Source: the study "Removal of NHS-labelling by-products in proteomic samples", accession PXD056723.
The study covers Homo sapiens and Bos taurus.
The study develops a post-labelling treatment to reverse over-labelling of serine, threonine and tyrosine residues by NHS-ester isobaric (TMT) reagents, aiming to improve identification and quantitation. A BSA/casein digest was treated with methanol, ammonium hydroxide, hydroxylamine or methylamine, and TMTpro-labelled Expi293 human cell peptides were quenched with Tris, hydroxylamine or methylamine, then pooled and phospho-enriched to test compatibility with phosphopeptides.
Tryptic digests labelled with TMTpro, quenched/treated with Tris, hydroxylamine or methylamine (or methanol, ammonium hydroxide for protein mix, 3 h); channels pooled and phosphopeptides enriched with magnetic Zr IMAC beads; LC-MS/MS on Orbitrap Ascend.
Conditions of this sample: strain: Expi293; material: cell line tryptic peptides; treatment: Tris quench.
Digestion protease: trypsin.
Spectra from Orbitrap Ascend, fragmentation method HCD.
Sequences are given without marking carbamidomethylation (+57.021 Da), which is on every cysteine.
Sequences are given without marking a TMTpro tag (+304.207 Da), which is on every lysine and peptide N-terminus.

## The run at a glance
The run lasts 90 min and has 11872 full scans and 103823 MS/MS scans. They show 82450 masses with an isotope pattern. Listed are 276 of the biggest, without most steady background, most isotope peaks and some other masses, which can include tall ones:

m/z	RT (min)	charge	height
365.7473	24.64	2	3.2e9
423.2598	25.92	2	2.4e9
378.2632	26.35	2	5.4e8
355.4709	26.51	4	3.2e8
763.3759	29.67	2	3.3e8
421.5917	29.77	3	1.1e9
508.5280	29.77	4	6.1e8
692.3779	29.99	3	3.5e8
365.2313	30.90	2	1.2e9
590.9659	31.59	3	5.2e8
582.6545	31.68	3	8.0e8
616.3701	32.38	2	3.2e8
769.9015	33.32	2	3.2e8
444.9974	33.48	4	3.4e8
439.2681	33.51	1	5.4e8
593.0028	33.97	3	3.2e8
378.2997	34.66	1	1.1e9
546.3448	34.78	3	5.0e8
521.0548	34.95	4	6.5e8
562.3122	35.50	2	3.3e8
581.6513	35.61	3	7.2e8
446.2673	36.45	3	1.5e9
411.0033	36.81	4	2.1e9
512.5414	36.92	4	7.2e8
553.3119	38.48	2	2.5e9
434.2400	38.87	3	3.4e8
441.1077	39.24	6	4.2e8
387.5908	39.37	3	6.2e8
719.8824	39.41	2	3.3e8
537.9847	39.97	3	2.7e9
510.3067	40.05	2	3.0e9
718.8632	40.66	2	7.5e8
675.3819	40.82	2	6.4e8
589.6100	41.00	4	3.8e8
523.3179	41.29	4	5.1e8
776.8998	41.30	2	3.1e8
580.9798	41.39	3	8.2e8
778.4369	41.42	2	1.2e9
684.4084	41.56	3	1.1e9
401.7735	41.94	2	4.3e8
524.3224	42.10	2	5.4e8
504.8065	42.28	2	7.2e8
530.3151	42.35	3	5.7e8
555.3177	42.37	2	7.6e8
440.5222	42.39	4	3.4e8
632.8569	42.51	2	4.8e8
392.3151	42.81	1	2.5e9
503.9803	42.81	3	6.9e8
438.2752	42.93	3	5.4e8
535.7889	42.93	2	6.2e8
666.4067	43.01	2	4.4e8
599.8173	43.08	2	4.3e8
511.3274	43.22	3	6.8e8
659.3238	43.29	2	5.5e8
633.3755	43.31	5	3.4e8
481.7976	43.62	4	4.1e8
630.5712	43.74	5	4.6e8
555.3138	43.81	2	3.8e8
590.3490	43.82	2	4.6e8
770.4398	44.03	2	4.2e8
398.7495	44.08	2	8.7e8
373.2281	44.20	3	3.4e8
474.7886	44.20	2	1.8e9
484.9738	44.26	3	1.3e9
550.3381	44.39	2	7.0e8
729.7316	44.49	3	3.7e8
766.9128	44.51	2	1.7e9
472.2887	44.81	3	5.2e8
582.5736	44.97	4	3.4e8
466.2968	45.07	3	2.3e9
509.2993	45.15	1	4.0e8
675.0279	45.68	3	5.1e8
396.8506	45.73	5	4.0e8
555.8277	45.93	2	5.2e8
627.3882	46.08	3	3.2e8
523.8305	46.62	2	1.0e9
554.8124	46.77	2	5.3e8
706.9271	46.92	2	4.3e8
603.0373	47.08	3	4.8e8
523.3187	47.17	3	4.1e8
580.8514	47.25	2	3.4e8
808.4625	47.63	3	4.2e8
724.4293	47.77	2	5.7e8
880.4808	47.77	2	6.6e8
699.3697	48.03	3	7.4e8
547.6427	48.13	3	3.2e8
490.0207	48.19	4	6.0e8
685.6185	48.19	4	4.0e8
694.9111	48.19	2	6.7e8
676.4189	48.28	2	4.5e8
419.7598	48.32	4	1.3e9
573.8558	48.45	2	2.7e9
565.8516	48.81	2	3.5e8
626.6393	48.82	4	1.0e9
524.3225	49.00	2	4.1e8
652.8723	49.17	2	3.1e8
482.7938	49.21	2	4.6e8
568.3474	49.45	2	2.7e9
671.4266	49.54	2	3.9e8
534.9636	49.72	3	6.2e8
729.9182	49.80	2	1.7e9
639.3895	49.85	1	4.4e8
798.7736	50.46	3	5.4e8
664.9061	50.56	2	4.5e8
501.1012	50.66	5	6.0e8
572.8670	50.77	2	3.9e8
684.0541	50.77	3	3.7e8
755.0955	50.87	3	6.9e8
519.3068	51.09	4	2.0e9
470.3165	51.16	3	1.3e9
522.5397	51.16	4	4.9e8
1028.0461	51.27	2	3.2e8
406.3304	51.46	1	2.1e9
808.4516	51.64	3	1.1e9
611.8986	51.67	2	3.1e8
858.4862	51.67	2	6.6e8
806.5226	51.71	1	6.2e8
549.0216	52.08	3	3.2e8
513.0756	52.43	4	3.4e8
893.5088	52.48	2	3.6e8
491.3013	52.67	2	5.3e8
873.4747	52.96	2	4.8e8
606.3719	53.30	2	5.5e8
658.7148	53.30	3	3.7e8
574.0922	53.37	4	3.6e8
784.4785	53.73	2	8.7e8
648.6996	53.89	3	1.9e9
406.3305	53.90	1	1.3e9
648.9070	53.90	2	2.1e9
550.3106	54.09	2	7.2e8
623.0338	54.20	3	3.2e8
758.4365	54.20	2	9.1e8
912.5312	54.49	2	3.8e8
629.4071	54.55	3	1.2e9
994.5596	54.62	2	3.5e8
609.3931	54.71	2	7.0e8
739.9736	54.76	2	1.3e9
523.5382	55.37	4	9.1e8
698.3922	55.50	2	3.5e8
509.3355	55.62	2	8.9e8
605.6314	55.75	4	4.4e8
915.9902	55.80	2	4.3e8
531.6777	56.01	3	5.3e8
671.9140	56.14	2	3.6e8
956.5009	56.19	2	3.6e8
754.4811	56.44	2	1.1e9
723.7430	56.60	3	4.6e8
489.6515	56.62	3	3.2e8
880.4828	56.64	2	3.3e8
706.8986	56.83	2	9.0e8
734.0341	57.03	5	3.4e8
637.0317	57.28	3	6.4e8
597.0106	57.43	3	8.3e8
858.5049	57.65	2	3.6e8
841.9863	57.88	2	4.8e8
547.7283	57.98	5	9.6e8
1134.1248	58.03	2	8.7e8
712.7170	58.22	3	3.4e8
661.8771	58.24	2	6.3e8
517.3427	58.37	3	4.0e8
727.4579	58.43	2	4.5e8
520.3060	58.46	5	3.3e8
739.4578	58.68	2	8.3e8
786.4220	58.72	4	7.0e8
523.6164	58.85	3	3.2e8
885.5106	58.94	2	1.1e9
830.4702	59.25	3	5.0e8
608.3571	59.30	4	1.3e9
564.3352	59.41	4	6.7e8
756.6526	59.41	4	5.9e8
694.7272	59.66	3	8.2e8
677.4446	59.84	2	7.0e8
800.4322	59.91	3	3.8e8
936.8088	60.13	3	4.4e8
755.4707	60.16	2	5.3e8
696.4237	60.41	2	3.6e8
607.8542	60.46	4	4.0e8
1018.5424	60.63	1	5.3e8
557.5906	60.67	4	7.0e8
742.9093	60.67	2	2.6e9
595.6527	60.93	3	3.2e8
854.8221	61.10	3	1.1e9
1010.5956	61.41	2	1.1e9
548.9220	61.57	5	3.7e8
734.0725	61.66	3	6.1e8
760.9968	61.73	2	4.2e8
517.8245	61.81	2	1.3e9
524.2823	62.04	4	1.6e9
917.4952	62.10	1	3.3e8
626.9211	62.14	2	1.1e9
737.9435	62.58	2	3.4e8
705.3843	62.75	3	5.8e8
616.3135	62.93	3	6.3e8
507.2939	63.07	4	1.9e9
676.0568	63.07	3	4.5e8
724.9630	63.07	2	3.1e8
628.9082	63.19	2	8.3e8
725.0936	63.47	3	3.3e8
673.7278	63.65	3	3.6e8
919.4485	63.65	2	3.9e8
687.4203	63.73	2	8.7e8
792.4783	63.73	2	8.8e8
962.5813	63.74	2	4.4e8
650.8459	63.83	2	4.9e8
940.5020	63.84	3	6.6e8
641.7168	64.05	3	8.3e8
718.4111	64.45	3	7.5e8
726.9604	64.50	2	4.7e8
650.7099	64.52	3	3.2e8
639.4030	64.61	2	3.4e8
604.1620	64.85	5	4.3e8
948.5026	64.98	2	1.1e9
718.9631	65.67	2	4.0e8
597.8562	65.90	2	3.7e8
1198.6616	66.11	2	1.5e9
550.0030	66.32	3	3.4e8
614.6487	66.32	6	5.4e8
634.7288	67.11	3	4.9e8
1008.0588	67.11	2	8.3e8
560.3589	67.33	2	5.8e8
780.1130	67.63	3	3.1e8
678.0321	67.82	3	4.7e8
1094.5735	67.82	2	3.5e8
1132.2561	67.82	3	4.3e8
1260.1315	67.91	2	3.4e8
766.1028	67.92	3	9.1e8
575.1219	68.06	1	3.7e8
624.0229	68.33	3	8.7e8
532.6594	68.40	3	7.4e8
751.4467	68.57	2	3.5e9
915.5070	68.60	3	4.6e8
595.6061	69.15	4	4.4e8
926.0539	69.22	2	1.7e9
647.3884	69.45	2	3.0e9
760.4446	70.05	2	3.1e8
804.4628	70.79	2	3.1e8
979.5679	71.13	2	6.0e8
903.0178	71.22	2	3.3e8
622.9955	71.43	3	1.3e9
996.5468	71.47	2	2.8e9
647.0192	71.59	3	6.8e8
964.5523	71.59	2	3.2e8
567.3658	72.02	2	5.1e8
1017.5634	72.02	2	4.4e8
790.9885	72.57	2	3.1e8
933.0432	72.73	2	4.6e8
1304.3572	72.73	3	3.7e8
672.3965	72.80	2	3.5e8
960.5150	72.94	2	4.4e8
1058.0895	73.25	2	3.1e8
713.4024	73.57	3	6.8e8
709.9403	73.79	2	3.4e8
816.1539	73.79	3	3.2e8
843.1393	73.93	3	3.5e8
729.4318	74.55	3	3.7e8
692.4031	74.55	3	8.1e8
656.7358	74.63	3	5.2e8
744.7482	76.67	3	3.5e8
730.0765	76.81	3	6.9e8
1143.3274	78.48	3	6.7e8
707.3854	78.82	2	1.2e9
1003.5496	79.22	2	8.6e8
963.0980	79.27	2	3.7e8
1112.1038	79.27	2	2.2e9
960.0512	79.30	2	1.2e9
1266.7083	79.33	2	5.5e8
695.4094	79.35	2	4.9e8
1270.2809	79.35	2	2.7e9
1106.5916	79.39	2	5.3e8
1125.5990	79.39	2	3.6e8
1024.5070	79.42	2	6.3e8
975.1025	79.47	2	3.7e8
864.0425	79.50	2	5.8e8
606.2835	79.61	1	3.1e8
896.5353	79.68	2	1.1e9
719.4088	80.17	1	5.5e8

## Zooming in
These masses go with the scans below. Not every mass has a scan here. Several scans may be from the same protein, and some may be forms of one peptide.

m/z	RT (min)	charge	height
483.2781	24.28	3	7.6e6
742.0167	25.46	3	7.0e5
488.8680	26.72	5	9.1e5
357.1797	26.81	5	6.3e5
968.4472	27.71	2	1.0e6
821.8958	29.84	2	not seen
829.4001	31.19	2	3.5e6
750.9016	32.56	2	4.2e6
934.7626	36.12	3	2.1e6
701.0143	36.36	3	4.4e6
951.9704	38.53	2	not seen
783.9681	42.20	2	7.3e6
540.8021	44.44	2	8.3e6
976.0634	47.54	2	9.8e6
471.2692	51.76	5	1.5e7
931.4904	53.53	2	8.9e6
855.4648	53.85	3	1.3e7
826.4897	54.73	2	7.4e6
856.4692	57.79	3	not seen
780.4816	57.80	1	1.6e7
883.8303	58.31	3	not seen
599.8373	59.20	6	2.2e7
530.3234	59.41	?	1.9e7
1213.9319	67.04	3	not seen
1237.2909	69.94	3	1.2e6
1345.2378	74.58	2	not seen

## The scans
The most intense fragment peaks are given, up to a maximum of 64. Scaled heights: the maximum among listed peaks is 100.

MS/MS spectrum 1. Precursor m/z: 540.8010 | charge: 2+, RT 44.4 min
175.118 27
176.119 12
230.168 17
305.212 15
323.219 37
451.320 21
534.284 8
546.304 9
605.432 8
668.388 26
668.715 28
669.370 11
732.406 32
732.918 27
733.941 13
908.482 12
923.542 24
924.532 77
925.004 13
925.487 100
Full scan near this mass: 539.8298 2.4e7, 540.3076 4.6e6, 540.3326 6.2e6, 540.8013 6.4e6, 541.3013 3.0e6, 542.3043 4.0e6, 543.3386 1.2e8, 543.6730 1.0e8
Putative peptide: unassigned

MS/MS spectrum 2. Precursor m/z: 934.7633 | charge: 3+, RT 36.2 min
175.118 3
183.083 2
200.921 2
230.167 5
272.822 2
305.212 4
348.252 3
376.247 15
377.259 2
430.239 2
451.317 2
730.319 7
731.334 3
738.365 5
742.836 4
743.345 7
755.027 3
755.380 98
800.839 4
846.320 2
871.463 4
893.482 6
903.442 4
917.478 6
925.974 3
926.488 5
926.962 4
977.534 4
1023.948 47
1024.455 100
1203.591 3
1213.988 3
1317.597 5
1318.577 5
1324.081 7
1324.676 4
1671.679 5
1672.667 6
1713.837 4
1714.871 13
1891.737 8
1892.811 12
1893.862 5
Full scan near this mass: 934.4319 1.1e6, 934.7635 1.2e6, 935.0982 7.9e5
Putative peptide: APQEVEEDDGRSGAGEDPPMPASR picked at isotope +1 (60%)
Source protein: Transforming acidic coiled-coil-containing protein 3 (TACC3, Q9Y6A5), if the peptide is right
Matched peaks:
175.118 3 y1
183.083 2 ?
200.921 2 ?
230.167 5 ?
272.822 2 ?
305.212 4 tag ion
348.252 3 a1
376.247 15 b1
377.259 2 ?
430.239 2 y4
451.317 2 ?
730.319 7 ?
731.334 3 ?
738.365 5 ?
742.836 4 y15^2+
743.345 7 ?
755.027 3 ?
755.380 98 y7
800.839 4 ?
846.320 2 ?
871.463 4 ?
893.482 6 ?
903.442 4 ?
917.478 6 ?
925.974 3 ?
926.488 5 ?
926.962 4 ?
977.534 4 ?
1023.948 47 b17^2+
1024.455 100 b17^2+ isotope
1203.591 3 ?
1213.988 3 ?
1317.597 5 b9
1318.577 5 ?
1324.081 7 ?
1324.676 4 ?
1671.679 5 ?
1672.667 6 ?
1713.837 4 ?
1714.871 13 ?
1891.737 8 ?
1892.811 12 ?
1893.862 5 ?

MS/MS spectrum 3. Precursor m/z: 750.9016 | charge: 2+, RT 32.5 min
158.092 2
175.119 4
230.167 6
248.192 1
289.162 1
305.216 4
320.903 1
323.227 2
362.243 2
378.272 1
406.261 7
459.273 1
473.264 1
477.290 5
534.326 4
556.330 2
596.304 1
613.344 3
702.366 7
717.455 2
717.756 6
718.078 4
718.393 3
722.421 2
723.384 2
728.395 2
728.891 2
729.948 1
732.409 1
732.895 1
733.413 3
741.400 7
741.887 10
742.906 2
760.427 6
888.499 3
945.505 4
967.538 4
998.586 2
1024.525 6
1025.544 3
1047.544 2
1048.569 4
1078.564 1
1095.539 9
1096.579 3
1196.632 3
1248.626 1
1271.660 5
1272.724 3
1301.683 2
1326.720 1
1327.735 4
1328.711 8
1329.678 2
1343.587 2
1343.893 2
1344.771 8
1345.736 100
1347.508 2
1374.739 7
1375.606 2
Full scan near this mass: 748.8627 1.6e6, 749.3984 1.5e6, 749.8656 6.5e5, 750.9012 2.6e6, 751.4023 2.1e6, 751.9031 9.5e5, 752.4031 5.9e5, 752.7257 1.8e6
Putative peptide: TAGPEQGPGLGGR (99%)
Source protein: Nucleolar MIF4G domain-containing protein 1 (NOM1, Q5C9Z4)
Matched peaks:
158.092 2 y1-NH3
175.119 4 y1
230.167 6 ?
248.192 1 ?
289.162 1 y3
305.216 4 tag ion
320.903 1 ?
323.227 2 ?
362.243 2 ?
378.272 1 a1
406.261 7 b1
459.273 1 y5
473.264 1 ?
477.290 5 b2
534.326 4 b3
556.330 2 y6
596.304 1 y7-NH3
613.344 3 y7
702.366 7 ?
717.455 2 ?
717.756 6 ?
718.078 4 ?
718.393 3 ?
722.421 2 ?
723.384 2 ?
728.395 2 ?
728.891 2 ?
729.948 1 ?
732.409 1 ?
732.895 1 ?
733.413 3 ?
741.400 7 y8
741.887 10 ?
742.906 2 ?
760.427 6 b5
888.499 3 ?
945.505 4 b7
967.538 4 ?
998.586 2 ?
1024.525 6 y11
1025.544 3 b8-NH3
1047.544 2 ?
1048.569 4 ?
1078.564 1 ?
1095.539 9 y12
1096.579 3 ?
1196.632 3 ?
1248.626 1 ?
1271.660 5 ?
1272.724 3 ?
1301.683 2 ?
1326.720 1 b12
1327.735 4 ?
1328.711 8 ?
1329.678 2 ?
1343.587 2 ?
1343.893 2 ?
1344.771 8 ?
1345.736 100 ?
1347.508 2 ?
1374.739 7 ?
1375.606 2 ?

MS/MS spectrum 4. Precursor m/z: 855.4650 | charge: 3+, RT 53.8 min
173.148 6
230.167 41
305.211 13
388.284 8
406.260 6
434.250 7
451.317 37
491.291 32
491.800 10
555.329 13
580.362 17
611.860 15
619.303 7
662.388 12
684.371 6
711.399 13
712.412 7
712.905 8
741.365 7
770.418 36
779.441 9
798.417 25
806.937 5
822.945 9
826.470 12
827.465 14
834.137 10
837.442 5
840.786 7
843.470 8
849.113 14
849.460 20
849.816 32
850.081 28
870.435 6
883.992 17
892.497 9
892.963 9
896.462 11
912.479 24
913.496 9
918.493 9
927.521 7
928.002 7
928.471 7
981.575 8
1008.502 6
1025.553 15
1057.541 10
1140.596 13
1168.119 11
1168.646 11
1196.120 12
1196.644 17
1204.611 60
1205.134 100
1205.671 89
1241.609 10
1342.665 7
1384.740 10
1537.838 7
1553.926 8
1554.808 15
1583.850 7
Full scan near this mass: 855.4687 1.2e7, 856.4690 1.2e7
Putative peptide: EKDQLTTDLNSMEK (99%)
Source protein: Transforming acidic coiled-coil-containing protein 3 (TACC3, Q9Y6A5)
Matched peaks:
173.148 6 ?
230.167 41 ?
305.211 13 tag ion
388.284 8 ?
406.260 6 a1
434.250 7 b1
451.317 37 y1
491.291 32 b3^2+
491.800 10 ?
555.329 13 b4^2+
580.362 17 y2
611.860 15 b5^2+
619.303 7 ?
662.388 12 b6^2+
684.371 6 ?
711.399 13 y3
712.412 7 ?
712.905 8 b7^2+
741.365 7 ?
770.418 36 b8^2+
779.441 9 ?
798.417 25 y4
806.937 5 ?
822.945 9 ?
826.470 12 ?
827.465 14 ?
834.137 10 ?
837.442 5 ?
840.786 7 ?
843.470 8 ?
849.113 14 ?
849.460 20 precursor-H2O^3+
849.816 32 ?
850.081 28 ?
870.435 6 ?
883.992 17 b10^2+
892.497 9 ?
892.963 9 ?
896.462 11 ?
912.479 24 y5
913.496 9 ?
918.493 9 b11-H2O^2+
927.521 7 b11^2+
928.002 7 ?
928.471 7 ?
981.575 8 b3
1008.502 6 ?
1025.553 15 y6
1057.541 10 b13^2+
1140.596 13 y7
1168.119 11 ?
1168.646 11 ?
1196.120 12 ?
1196.644 17 ?
1204.611 60 ?
1205.134 100 ?
1205.671 89 b5-NH3
1241.609 10 y8
1342.665 7 y9
1384.740 10 ?
1537.838 7 ?
1553.926 8 ?
1554.808 15 ?
1583.850 7 y11

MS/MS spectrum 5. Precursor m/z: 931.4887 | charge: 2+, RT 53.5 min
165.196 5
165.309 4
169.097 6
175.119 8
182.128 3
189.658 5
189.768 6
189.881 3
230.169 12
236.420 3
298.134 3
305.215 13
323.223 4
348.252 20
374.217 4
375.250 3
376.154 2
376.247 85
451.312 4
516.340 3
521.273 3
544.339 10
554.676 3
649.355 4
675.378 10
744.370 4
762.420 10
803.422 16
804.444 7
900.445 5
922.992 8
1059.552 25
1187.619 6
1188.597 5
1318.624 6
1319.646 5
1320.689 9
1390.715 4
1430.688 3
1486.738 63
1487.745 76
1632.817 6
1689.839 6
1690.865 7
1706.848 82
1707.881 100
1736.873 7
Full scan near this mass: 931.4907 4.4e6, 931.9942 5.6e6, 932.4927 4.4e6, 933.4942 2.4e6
Putative peptide: APAMQPAEIQFAQR (99%)
Source protein: Ribosomal RNA processing protein 1 homolog B (RRP1B, Q14684)
Matched peaks:
165.196 5 ?
165.309 4 ?
169.097 6 ?
175.119 8 y1
182.128 3 ?
189.658 5 ?
189.768 6 ?
189.881 3 ?
230.169 12 ?
236.420 3 ?
298.134 3 ?
305.215 13 tag ion
323.223 4 ?
348.252 20 a1
374.217 4 y3
375.250 3 ?
376.154 2 ?
376.247 85 b1
451.312 4 ?
516.340 3 a3
521.273 3 y4
544.339 10 b3
554.676 3 ?
649.355 4 ?
675.378 10 b4
744.370 4 ?
762.420 10 y6
803.422 16 b5
804.444 7 ?
900.445 5 ?
922.992 8 precursor-NH3^2+
1059.552 25 y9
1187.619 6 y10
1188.597 5 ?
1318.624 6 ?
1319.646 5 ?
1320.689 9 ?
1390.715 4 ?
1430.688 3 ?
1486.738 63 y13
1487.745 76 y13 isotope
1632.817 6 ?
1689.839 6 ?
1690.865 7 ?
1706.848 82 ?
1707.881 100 ?
1736.873 7 ?

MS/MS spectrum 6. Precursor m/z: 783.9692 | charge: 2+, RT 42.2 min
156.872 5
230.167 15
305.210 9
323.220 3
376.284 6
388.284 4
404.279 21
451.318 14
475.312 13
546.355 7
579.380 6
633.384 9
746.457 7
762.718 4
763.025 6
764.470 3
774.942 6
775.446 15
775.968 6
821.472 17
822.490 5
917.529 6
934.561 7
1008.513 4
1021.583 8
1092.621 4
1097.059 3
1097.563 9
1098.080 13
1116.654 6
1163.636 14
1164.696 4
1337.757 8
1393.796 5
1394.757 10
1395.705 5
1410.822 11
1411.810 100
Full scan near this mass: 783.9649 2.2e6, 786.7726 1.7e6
Putative peptide: VAASIGNAQK (99%)
Source protein: PDZ and LIM domain protein 1 (PDLIM1, O00151)
Matched peaks:
156.872 5 ?
230.167 15 ?
305.210 9 tag ion
323.220 3 ?
376.284 6 a1
388.284 4 ?
404.279 21 b1
451.318 14 y1
475.312 13 b2
546.355 7 b3
579.380 6 y2
633.384 9 b4
746.457 7 b5
762.718 4 ?
763.025 6 ?
764.470 3 y4
774.942 6 ?
775.446 15 precursor-NH3^2+
775.968 6 ?
821.472 17 y5
822.490 5 ?
917.529 6 b7
934.561 7 y6
1008.513 4 ?
1021.583 8 y7
1092.621 4 y8
1097.059 3 ?
1097.563 9 ?
1098.080 13 ?
1116.654 6 b9
1163.636 14 ?
1164.696 4 ?
1337.757 8 ?
1393.796 5 ?
1394.757 10 ?
1395.705 5 ?
1410.822 11 ?
1411.810 100 ?

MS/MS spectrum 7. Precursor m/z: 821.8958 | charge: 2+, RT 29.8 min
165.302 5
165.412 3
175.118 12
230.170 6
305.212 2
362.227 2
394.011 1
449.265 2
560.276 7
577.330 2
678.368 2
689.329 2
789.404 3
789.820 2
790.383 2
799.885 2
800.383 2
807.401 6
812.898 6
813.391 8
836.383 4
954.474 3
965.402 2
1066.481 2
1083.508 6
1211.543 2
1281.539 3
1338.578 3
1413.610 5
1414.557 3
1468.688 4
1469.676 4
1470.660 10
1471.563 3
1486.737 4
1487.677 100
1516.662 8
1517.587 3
Putative peptide: GSQTEFEQQER (99%)
Source protein: Protein Spindly (SPDL1, Q96EA4)
Matched peaks:
165.302 5 ?
165.412 3 ?
175.118 12 y1
230.170 6 ?
305.212 2 tag ion
362.227 2 b1
394.011 1 ?
449.265 2 b2
560.276 7 y4
577.330 2 b3
678.368 2 b4
689.329 2 y5
789.404 3 b5-H2O
789.820 2 ?
790.383 2 b5-NH3
799.885 2 ?
800.383 2 ?
807.401 6 b5
812.898 6 precursor-H2O^2+
813.391 8 precursor-NH3^2+
836.383 4 y6
954.474 3 b6
965.402 2 ?
1066.481 2 y8
1083.508 6 b7
1211.543 2 ?
1281.539 3 y10
1338.578 3 ?
1413.610 5 ?
1414.557 3 ?
1468.688 4 b10
1469.676 4 ?
1470.660 10 ?
1471.563 3 ?
1486.737 4 ?
1487.677 100 ?
1516.662 8 ?
1517.587 3 ?

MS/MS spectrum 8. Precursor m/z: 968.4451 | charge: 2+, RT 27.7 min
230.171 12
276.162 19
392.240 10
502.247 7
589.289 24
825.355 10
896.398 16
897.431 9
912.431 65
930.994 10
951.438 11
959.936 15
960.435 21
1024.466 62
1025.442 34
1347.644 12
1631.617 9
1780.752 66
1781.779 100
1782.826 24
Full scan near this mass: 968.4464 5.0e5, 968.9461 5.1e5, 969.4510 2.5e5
Putative peptide: SGCSEAQPPESPETR (90%)
Source protein: Transforming acidic coiled-coil-containing protein 3 (TACC3, Q9Y6A5)
Matched peaks:
230.171 12 ?
276.162 19 y2
392.240 10 b1
502.247 7 y4
589.289 24 y5
825.355 10 b5
896.398 16 b6
897.431 9 ?
912.431 65 y8
930.994 10 ?
951.438 11 ?
959.936 15 precursor-NH3^2+
960.435 21 precursor-NH3^2+ isotope
1024.466 62 b7
1025.442 34 ?
1347.644 12 ?
1631.617 9 ?
1780.752 66 ?
1781.779 100 ?
1782.826 24 ?

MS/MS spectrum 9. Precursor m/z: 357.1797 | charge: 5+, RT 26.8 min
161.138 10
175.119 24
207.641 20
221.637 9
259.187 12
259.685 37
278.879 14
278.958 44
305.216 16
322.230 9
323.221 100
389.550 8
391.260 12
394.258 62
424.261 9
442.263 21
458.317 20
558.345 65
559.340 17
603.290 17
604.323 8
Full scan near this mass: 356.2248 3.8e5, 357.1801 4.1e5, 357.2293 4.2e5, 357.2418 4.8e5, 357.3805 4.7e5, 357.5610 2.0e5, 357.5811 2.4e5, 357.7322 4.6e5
Putative peptide: unidentified

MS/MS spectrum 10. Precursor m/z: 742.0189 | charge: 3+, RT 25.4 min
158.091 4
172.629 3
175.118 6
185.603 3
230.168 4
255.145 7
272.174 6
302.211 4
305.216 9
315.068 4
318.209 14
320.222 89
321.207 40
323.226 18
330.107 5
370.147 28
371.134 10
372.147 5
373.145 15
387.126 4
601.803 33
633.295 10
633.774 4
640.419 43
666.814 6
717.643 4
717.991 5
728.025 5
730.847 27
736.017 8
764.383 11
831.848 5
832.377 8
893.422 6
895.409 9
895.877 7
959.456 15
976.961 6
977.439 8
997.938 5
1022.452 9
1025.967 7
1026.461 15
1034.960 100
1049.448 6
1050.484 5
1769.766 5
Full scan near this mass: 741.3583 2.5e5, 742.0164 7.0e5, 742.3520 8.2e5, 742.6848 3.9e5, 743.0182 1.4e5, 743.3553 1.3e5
Putative peptide: QESDEESRPQNANYPR (90%)
Source protein: Transcription intermediary factor 1-alpha (TRIM24, O15164)
Matched peaks:
158.091 4 y1-NH3
172.629 3 ?
175.118 6 y1
185.603 3 ?
230.168 4 ?
255.145 7 y2-NH3
272.174 6 y2
302.211 4 ?
305.216 9 tag ion
315.068 4 ?
318.209 14 ?
320.222 89 ?
321.207 40 ?
323.226 18 ?
330.107 5 ?
370.147 28 ?
371.134 10 ?
372.147 5 ?
373.145 15 ?
387.126 4 ?
601.803 33 y10^2+
633.295 10 b8^2+
633.774 4 ?
640.419 43 ?
666.814 6 ?
717.643 4 ?
717.991 5 ?
728.025 5 ?
730.847 27 y12^2+
736.017 8 precursor-H2O^3+
764.383 11 b4
831.848 5 ?
832.377 8 ?
893.422 6 b5
895.409 9 b13^2+
895.877 7 ?
959.456 15 y8
976.961 6 b14^2+
977.439 8 ?
997.938 5 ?
1022.452 9 b6
1025.967 7 ?
1026.461 15 ?
1034.960 100 ?
1049.448 6 ?
1050.484 5 ?
1769.766 5 ?

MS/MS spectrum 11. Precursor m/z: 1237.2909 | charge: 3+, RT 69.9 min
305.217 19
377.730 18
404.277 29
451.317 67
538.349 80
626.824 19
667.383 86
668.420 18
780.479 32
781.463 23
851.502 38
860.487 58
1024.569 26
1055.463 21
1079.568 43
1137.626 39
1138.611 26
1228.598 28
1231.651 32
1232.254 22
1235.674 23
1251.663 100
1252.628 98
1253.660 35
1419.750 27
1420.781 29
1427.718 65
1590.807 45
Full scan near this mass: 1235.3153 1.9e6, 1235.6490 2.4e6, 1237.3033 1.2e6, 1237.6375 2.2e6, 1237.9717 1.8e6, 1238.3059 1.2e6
Putative peptide: VITNQYNNPAGLYSSENISNFNNALESK (90%)
Source protein: PDZ and LIM domain protein 1 (PDLIM1, O00151)
Matched peaks:
305.217 19 ?
377.730 18 ?
404.277 29 b1
451.317 67 y1
538.349 80 y2
626.824 19 ?
667.383 86 y3
668.420 18 ?
780.479 32 y4
781.463 23 ?
851.502 38 y5
860.487 58 ?
1024.569 26 ?
1055.463 21 ?
1079.568 43 ?
1137.626 39 b7
1138.611 26 ?
1228.598 28 ?
1231.651 32 precursor-NH3^3+
1232.254 22 ?
1235.674 23 ?
1251.663 100 b8
1252.628 98 ?
1253.660 35 ?
1419.750 27 b10
1420.781 29 ?
1427.718 65 y10
1590.807 45 ?

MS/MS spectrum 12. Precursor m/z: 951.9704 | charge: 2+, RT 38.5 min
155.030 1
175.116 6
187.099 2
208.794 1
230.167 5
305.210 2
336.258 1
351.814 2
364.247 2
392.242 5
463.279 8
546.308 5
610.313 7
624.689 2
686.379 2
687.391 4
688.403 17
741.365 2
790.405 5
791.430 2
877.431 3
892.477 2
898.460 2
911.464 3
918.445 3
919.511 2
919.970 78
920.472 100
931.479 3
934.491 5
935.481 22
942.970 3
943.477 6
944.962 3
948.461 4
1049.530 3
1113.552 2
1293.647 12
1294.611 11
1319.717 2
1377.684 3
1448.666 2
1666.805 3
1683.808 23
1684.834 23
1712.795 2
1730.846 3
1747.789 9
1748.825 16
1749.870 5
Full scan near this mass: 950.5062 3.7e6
Putative peptide: SAM(ox)PFTASPASSTTAR (90%)
Source protein: PDZ and LIM domain protein 1 (PDLIM1, O00151)
Matched peaks:
155.030 1 ?
175.116 6 y1
187.099 2 ?
208.794 1 ?
230.167 5 ?
305.210 2 tag ion
336.258 1 ?
351.814 2 ?
364.247 2 a1
392.242 5 b1
463.279 8 b2
546.308 5 ?
610.313 7 b3
624.689 2 ?
686.379 2 ?
687.391 4 ?
688.403 17 ?
741.365 2 ?
790.405 5 y8
791.430 2 ?
877.431 3 y9
892.477 2 ?
898.460 2 ?
911.464 3 ?
918.445 3 ?
919.511 2 ?
919.970 78 precursor-CH4SO^2+
920.472 100 precursor-CH4SO^2+ isotope
931.479 3 ?
934.491 5 ?
935.481 22 ?
942.970 3 precursor-H2O^2+
943.477 6 precursor-NH3^2+
944.962 3 ?
948.461 4 y10
1049.530 3 y11
1113.552 2 b8
1293.647 12 y13
1294.611 11 ?
1319.717 2 ?
1377.684 3 ?
1448.666 2 ?
1666.805 3 ?
1683.808 23 ?
1684.834 23 ?
1712.795 2 ?
1730.846 3 ?
1747.789 9 ?
1748.825 16 ?
1749.870 5 ?

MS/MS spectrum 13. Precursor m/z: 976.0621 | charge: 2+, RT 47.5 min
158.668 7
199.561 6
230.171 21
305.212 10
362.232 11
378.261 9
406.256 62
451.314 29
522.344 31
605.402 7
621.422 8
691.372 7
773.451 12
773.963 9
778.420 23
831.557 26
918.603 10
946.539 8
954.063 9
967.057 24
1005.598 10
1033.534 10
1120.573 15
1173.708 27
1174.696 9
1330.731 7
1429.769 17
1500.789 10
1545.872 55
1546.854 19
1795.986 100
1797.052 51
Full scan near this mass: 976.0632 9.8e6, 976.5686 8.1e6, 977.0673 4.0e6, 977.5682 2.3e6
Putative peptide: TPTSSPASSPLVAK (99%)
Source protein: Ribosomal RNA processing protein 1 homolog B (RRP1B, Q14684)
Matched peaks:
158.668 7 ?
199.561 6 ?
230.171 21 ?
305.212 10 tag ion
362.232 11 ?
378.261 9 a1
406.256 62 b1
451.314 29 y1
522.344 31 y2
605.402 7 ?
621.422 8 y3
691.372 7 ?
773.451 12 y13^2+
773.963 9 ?
778.420 23 b5
831.557 26 y5
918.603 10 y6
946.539 8 ?
954.063 9 ?
967.057 24 precursor-H2O^2+
1005.598 10 ?
1033.534 10 b8
1120.573 15 b9
1173.708 27 y9
1174.696 9 ?
1330.731 7 b11
1429.769 17 b12
1500.789 10 b13
1545.872 55 y13
1546.854 19 ?
1795.986 100 ?
1797.052 51 ?

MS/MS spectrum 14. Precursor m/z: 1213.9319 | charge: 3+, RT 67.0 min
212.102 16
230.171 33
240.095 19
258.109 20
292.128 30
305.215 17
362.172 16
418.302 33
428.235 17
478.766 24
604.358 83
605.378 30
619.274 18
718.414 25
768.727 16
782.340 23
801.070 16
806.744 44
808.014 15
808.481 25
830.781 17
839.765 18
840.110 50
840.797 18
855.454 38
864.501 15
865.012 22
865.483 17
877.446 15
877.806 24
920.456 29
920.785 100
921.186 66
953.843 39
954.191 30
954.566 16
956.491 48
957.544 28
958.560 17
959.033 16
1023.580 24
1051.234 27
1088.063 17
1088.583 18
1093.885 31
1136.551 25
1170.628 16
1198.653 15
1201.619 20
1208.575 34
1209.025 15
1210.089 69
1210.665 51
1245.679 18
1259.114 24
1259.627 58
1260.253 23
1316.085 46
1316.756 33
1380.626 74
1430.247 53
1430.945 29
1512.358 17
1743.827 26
Putative peptide: IADNHTPKELGMEEEDVIEVYQEQTGG (80%)
Source protein: Small ubiquitin-related modifier 1 (SUMO1, P63165), if the peptide is right
Matched peaks:
212.102 16 ?
230.171 33 ?
240.095 19 ?
258.109 20 ?
292.128 30 ?
305.215 17 tag ion
362.172 16 y4
418.302 33 b1
428.235 17 b5^2+
478.766 24 b6^2+
604.358 83 b3
605.378 30 ?
619.274 18 y6
718.414 25 b4
768.727 16 ?
782.340 23 y7
801.070 16 ?
806.744 44 ?
808.014 15 ?
808.481 25 ?
830.781 17 ?
839.765 18 ?
840.110 50 ?
840.797 18 ?
855.454 38 b5
864.501 15 b10^2+
865.012 22 ?
865.483 17 ?
877.446 15 ?
877.806 24 ?
920.456 29 ?
920.785 100 ?
921.186 66 ?
953.843 39 ?
954.191 30 ?
954.566 16 ?
956.491 48 ?
957.544 28 ?
958.560 17 ?
959.033 16 ?
1023.580 24 ?
1051.234 27 ?
1088.063 17 ?
1088.583 18 ?
1093.885 31 ?
1136.551 25 ?
1170.628 16 ?
1198.653 15 ?
1201.619 20 ?
1208.575 34 ?
1209.025 15 ?
1210.089 69 ?
1210.665 51 ?
1245.679 18 ?
1259.114 24 ?
1259.627 58 ?
1260.253 23 ?
1316.085 46 ?
1316.756 33 ?
1380.626 74 ?
1430.247 53 ?
1430.945 29 ?
1512.358 17 ?
1743.827 26 ?

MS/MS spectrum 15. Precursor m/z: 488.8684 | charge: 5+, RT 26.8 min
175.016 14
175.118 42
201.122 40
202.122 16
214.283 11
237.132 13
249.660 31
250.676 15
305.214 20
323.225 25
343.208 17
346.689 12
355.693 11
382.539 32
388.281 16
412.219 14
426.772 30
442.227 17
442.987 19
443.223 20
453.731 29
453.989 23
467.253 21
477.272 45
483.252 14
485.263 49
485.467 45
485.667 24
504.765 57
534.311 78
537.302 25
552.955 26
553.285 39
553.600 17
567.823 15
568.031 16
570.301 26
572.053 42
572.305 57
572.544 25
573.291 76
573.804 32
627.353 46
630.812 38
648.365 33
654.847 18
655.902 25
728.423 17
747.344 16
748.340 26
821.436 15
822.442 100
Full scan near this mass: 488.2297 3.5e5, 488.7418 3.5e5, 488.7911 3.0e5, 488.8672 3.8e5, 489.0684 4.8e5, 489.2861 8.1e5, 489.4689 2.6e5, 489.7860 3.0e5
Putative peptide: KDTNIDHGQPRPPSNR (90%)
Source protein: Transcription intermediary factor 1-alpha (TRIM24, O15164)
Matched peaks:
175.016 14 ?
175.118 42 y1
201.122 40 ?
202.122 16 ?
214.283 11 ?
237.132 13 ?
249.660 31 ?
250.676 15 ?
305.214 20 tag ion
323.225 25 ?
343.208 17 ?
346.689 12 ?
355.693 11 ?
382.539 32 y10^3+
388.281 16 ?
412.219 14 ?
426.772 30 b2^2+
442.227 17 ?
442.987 19 ?
443.223 20 ?
453.731 29 ?
453.989 23 ?
467.253 21 y8-H2O^2+
477.272 45 ?
483.252 14 ?
485.263 49 precursor-H2O^5+
485.467 45 precursor-NH3^5+
485.667 24 precursor-NH3^5+ isotope
504.765 57 y9^2+
534.311 78 b4^2+
537.302 25 ?
552.955 26 ?
553.285 39 ?
553.600 17 ?
567.823 15 ?
568.031 16 ?
570.301 26 y5
572.053 42 ?
572.305 57 b10^3+
572.544 25 ?
573.291 76 y10^2+
573.804 32 ?
627.353 46 ?
630.812 38 y11^2+
648.365 33 b6^2+
654.847 18 ?
655.902 25 ?
728.423 17 ?
747.344 16 ?
748.340 26 ?
821.436 15 ?
822.442 100 ?

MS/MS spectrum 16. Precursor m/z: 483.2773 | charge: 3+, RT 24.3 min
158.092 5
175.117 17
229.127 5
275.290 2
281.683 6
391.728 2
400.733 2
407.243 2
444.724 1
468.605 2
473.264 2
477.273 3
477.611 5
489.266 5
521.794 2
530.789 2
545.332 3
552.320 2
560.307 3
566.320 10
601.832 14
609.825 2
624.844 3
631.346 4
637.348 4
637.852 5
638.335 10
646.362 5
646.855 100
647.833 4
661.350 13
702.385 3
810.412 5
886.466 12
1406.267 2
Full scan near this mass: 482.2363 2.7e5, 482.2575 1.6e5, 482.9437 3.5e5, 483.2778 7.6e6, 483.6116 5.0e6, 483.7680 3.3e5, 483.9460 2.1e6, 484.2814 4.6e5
Putative peptide: TRPSAAATAAAR (99%)
Source protein: Nucleolar MIF4G domain-containing protein 1 (NOM1, Q5C9Z4)
Matched peaks:
158.092 5 y1-NH3
175.117 17 y1
229.127 5 y2-NH3
275.290 2 ?
281.683 6 b2^2+
391.728 2 ?
400.733 2 b5-NH3^2+
407.243 2 ?
444.724 1 ?
468.605 2 ?
473.264 2 ?
477.273 3 precursor-H2O^3+
477.611 5 precursor-H2O^3+ isotope
489.266 5 ?
521.794 2 ?
530.789 2 ?
545.332 3 b2-NH3
552.320 2 ?
560.307 3 y6
566.320 10 b9^2+
601.832 14 b10^2+
609.825 2 ?
624.844 3 ?
631.346 4 y7
637.348 4 ?
637.852 5 ?
638.335 10 ?
646.362 5 ?
646.855 100 ?
647.833 4 ?
661.350 13 ?
702.385 3 y8
810.412 5 ?
886.466 12 y10
1406.267 2 ?

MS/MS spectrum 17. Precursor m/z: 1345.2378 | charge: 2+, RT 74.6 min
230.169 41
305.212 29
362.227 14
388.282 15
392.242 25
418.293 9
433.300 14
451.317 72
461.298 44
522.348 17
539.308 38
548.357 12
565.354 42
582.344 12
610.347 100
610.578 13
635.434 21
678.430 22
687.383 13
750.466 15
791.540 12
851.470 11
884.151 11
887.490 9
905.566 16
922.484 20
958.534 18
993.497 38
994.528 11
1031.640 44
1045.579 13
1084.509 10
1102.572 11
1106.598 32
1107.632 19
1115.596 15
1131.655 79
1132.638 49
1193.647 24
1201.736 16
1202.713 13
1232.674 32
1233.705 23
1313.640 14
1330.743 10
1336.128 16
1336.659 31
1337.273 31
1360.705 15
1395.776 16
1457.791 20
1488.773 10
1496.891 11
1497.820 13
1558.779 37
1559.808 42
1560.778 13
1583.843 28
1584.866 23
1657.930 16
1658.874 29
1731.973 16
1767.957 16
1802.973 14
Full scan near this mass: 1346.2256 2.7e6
Putative peptide: SFAPGSAALSTYTPENLLNK (90%)
Source protein: Protein LRATD2 (LRATD2, Q96KN1)
Matched peaks:
230.169 41 ?
305.212 29 tag ion
362.227 14 ?
388.282 15 ?
392.242 25 b1
418.293 9 ?
433.300 14 ?
451.317 72 y1
461.298 44 ?
522.348 17 ?
539.308 38 b2
548.357 12 ?
565.354 42 y2
582.344 12 a3
610.347 100 b3
610.578 13 ?
635.434 21 ?
678.430 22 y3
687.383 13 ?
750.466 15 ?
791.540 12 y4
851.470 11 ?
884.151 11 ?
887.490 9 ?
905.566 16 y5
922.484 20 b7
958.534 18 ?
993.497 38 ?
994.528 11 ?
1031.640 44 ?
1045.579 13 ?
1084.509 10 ?
1102.572 11 ?
1106.598 32 b9
1107.632 19 ?
1115.596 15 ?
1131.655 79 y7
1132.638 49 ?
1193.647 24 b10
1201.736 16 ?
1202.713 13 ?
1232.674 32 ?
1233.705 23 ?
1313.640 14 ?
1330.743 10 ?
1336.128 16 ?
1336.659 31 ?
1337.273 31 ?
1360.705 15 ?
1395.776 16 y9
1457.791 20 ?
1488.773 10 ?
1496.891 11 ?
1497.820 13 ?
1558.779 37 b13
1559.808 42 ?
1560.778 13 ?
1583.843 28 y11
1584.866 23 ?
1657.930 16 ?
1658.874 29 ?
1731.973 16 ?
1767.957 16 y13
1802.973 14 ?

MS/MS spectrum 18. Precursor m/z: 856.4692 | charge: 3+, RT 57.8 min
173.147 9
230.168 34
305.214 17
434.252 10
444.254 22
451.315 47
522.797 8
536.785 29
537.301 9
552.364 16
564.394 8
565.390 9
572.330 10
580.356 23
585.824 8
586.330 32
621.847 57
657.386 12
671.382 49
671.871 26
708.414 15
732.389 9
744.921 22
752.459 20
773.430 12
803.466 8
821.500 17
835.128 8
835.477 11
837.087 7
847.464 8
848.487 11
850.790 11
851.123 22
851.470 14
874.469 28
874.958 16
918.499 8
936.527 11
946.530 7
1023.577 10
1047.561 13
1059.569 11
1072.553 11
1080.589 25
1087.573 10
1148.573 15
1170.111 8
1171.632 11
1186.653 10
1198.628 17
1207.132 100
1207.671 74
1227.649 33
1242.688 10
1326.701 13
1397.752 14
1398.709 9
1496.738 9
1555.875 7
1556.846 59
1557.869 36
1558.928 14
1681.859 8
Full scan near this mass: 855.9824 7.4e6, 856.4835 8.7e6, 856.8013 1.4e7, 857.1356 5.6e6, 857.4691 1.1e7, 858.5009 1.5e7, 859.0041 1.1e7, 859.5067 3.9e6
Putative peptide: none found

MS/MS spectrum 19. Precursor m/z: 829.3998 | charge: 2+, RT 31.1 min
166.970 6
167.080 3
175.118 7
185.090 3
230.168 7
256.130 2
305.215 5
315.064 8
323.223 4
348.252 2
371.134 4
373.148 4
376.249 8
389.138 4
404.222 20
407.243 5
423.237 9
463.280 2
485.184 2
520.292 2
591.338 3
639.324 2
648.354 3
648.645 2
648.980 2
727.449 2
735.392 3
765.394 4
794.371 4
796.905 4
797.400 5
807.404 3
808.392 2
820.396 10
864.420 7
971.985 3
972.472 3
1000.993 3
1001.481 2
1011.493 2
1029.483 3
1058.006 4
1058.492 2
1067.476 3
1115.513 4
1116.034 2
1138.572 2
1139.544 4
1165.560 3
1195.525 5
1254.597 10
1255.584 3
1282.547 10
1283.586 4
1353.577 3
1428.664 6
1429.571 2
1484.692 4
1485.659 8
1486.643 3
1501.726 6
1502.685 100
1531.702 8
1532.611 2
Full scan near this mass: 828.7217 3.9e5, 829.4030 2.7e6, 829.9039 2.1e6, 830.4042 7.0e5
Putative peptide: ASGAGSEFQDQTR (99%)
Source protein: Nucleolar MIF4G domain-containing protein 1 (NOM1, Q5C9Z4)
Matched peaks:
166.970 6 ?
167.080 3 ?
175.118 7 y1
185.090 3 ?
230.168 7 ?
256.130 2 ?
305.215 5 ?
315.064 8 ?
323.223 4 ?
348.252 2 a1
371.134 4 ?
373.148 4 ?
376.249 8 b1
389.138 4 ?
404.222 20 y3
407.243 5 ?
423.237 9 ?
463.280 2 b2
485.184 2 ?
520.292 2 ?
591.338 3 b4
639.324 2 ?
648.354 3 b5
648.645 2 ?
648.980 2 ?
727.449 2 ?
735.392 3 b6
765.394 4 ?
794.371 4 y6
796.905 4 ?
797.400 5 ?
807.404 3 ?
808.392 2 ?
820.396 10 precursor-H2O^2+
864.420 7 b7
971.985 3 ?
972.472 3 ?
1000.993 3 ?
1001.481 2 ?
1011.493 2 b8
1029.483 3 ?
1058.006 4 ?
1058.492 2 ?
1067.476 3 y9
1115.513 4 ?
1116.034 2 ?
1138.572 2 ?
1139.544 4 b9
1165.560 3 ?
1195.525 5 y11
1254.597 10 b10
1255.584 3 ?
1282.547 10 y12
1283.586 4 ?
1353.577 3 ?
1428.664 6 ?
1429.571 2 ?
1484.692 4 ?
1485.659 8 ?
1486.643 3 ?
1501.726 6 ?
1502.685 100 ?
1531.702 8 ?
1532.611 2 ?

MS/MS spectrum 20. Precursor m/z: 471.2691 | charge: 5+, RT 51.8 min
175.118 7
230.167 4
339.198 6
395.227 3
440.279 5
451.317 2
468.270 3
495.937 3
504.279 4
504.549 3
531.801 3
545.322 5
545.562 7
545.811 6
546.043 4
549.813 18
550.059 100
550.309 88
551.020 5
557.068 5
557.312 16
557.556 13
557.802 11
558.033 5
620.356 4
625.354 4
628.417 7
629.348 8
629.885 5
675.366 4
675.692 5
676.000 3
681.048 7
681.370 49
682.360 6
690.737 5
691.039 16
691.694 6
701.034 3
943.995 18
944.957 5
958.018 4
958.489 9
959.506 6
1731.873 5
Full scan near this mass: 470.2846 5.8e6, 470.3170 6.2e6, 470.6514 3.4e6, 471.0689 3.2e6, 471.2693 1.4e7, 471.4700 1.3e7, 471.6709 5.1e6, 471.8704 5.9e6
Putative peptide: none found

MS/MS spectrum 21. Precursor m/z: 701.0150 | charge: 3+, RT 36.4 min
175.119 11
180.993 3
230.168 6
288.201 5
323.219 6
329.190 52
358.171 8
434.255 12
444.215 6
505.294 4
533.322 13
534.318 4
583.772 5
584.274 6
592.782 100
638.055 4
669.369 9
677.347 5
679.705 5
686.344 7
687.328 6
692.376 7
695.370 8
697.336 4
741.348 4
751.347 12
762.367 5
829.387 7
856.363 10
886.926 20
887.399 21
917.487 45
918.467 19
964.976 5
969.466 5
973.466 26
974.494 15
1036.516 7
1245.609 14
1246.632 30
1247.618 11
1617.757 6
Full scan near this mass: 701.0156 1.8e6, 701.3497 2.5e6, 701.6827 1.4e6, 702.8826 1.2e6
Putative peptide: EVPTADPTGVDRDDGPR (90%)
Source protein: Protein LRATD2 (LRATD2, Q96KN1)
Matched peaks:
175.119 11 y1
180.993 3 ?
230.168 6 ?
288.201 5 ?
323.219 6 ?
329.190 52 y3
358.171 8 y6^2+
434.255 12 b1
444.215 6 y4
505.294 4 ?
533.322 13 b2
534.318 4 ?
583.772 5 y11-H2O^2+
584.274 6 y11-NH3^2+
592.782 100 y11^2+
638.055 4 ?
669.369 9 ?
677.347 5 ?
679.705 5 ?
686.344 7 ?
687.328 6 ?
692.376 7 ?
695.370 8 ?
697.336 4 y6-H2O
741.348 4 ?
751.347 12 ?
762.367 5 ?
829.387 7 ?
856.363 10 ?
886.926 20 b14^2+
887.399 21 ?
917.487 45 b6
918.467 19 ?
964.976 5 ?
969.466 5 ?
973.466 26 ?
974.494 15 ?
1036.516 7 ?
1245.609 14 ?
1246.632 30 ?
1247.618 11 ?
1617.757 6 ?

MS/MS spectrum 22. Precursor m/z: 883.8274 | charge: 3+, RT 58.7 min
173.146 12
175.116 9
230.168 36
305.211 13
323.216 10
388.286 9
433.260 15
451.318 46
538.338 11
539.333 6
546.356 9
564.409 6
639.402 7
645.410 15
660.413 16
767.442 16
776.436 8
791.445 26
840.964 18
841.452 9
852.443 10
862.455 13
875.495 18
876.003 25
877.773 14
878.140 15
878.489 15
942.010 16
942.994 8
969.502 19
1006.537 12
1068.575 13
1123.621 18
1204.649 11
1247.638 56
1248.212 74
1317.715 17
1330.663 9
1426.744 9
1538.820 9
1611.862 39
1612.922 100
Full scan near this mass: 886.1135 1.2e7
Putative peptide: SGPVKLEFDVSDGATSK (90%)
Source protein: Transforming acidic coiled-coil-containing protein 3 (TACC3, Q9Y6A5)
Matched peaks:
173.146 12 ?
175.116 9 ?
230.168 36 ?
305.211 13 tag ion
323.216 10 ?
388.286 9 ?
433.260 15 ?
451.318 46 y1
538.338 11 y2
539.333 6 b5^2+
546.356 9 ?
564.409 6 ?
639.402 7 y3
645.410 15 ?
660.413 16 b7^2+
767.442 16 y5
776.436 8 ?
791.445 26 b9^2+
840.964 18 ?
841.452 9 ?
852.443 10 ?
862.455 13 ?
875.495 18 b11-H2O^2+
876.003 25 b11-NH3^2+
877.773 14 ?
878.140 15 precursor-NH3^3+
878.489 15 ?
942.010 16 b12^2+
942.994 8 ?
969.502 19 y7
1006.537 12 ?
1068.575 13 y8
1123.621 18 ?
1204.649 11 ?
1247.638 56 ?
1248.212 74 ?
1317.715 17 ?
1330.663 9 y10
1426.744 9 ?
1538.820 9 ?
1611.862 39 ?
1612.922 100 ?

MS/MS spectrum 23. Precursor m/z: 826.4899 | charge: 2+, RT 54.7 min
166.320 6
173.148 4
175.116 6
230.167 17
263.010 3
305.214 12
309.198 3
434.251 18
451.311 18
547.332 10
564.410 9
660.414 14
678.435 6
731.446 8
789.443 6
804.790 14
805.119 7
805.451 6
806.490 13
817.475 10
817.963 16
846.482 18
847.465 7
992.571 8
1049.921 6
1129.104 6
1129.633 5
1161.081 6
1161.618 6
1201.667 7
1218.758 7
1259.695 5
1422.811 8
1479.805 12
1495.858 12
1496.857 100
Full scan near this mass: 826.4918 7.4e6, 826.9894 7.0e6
Putative peptide: ELLADQNLK (99%)
Source protein: Ribosomal RNA processing protein 1 homolog B (RRP1B, Q14684)
Matched peaks:
166.320 6 ?
173.148 4 ?
175.116 6 ?
230.167 17 ?
263.010 3 ?
305.214 12 ?
309.198 3 ?
434.251 18 b1
451.311 18 y1
547.332 10 b2
564.410 9 y2
660.414 14 b3
678.435 6 y3
731.446 8 b4
789.443 6 ?
804.790 14 ?
805.119 7 ?
805.451 6 ?
806.490 13 y4
817.475 10 precursor-H2O^2+
817.963 16 precursor-NH3^2+
846.482 18 b5
847.465 7 ?
992.571 8 y6
1049.921 6 ?
1129.104 6 ?
1129.633 5 ?
1161.081 6 ?
1161.618 6 ?
1201.667 7 b8
1218.758 7 y8
1259.695 5 ?
1422.811 8 ?
1479.805 12 ?
1495.858 12 ?
1496.857 100 ?

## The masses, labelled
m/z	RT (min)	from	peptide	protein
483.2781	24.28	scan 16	TRPSAAATAAAR	NOM1
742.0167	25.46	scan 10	QESDEESRPQNANYPR	TRIM24
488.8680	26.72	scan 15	KDTNIDHGQPRPPSNR	TRIM24
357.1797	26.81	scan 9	no label	-
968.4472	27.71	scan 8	SGCSEAQPPESPETR	TACC3
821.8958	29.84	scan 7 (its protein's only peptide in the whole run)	GSQTEFEQQER	SPDL1 (rests on one peptide)
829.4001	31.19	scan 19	ASGAGSEFQDQTR	NOM1
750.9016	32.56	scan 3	TAGPEQGPGLGGR	NOM1
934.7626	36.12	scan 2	APQEVEEDDGRSGAGEDPPMPASR picked at isotope +1 (uncertain)	TACC3, if the peptide is right
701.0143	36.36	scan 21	EVPTADPTGVDRDDGPR	LRATD2
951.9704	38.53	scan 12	SAM(ox)PFTASPASSTTAR	PDLIM1
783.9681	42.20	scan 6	VAASIGNAQK	PDLIM1
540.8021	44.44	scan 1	no label	-
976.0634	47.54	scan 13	TPTSSPASSPLVAK	RRP1B
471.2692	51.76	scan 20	no label	-
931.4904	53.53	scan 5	APAMQPAEIQFAQR	RRP1B
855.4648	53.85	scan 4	EKDQLTTDLNSMEK	TACC3
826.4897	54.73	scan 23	ELLADQNLK	RRP1B
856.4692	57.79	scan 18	no label	-
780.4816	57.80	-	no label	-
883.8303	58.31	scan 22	SGPVKLEFDVSDGATSK	TACC3
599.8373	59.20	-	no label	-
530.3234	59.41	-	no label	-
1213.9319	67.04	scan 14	IADNHTPKELGMEEEDVIEVYQEQTGG (uncertain)	SUMO1, if the peptide is right
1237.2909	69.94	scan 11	VITNQYNNPAGLYSSENISNFNNALESK	PDLIM1
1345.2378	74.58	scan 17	SFAPGSAALSTYTPENLLNK	LRATD2

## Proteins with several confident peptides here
- Scans 3, 16 and 19: 3 peptides of Nucleolar MIF4G domain-containing protein 1 (NOM1, Q5C9Z4). These scans cover residues 101-113, 160-171 and 532-544 of its 860 residues.
- Scans 4, 8 and 22: 3 peptides of Transforming acidic coiled-coil-containing protein 3 (TACC3, Q9Y6A5). These scans cover residues 333-349, 424-438 and 707-720 of its 838 residues. Scan 2 may belong here too.
- Scans 5, 13 and 23: 3 peptides of Ribosomal RNA processing protein 1 homolog B (RRP1B, Q14684). These scans cover residues 2-15, 183-191 and 728-741 of its 758 residues.
- Scans 6, 11 and 12: 3 peptides of PDZ and LIM domain protein 1 (PDLIM1, O00151). These scans cover residues 123-166 and 247-256 of its 329 residues.
- Scans 10 and 15: 2 peptides of Transcription intermediary factor 1-alpha (TRIM24, O15164). These scans cover residues 641-656 and 742-757 of its 1050 residues.
- Scans 17 and 21: 2 peptides of Protein LRATD2 (LRATD2, Q96KN1). These scans cover residues 15-31 and 96-115 of its 310 residues.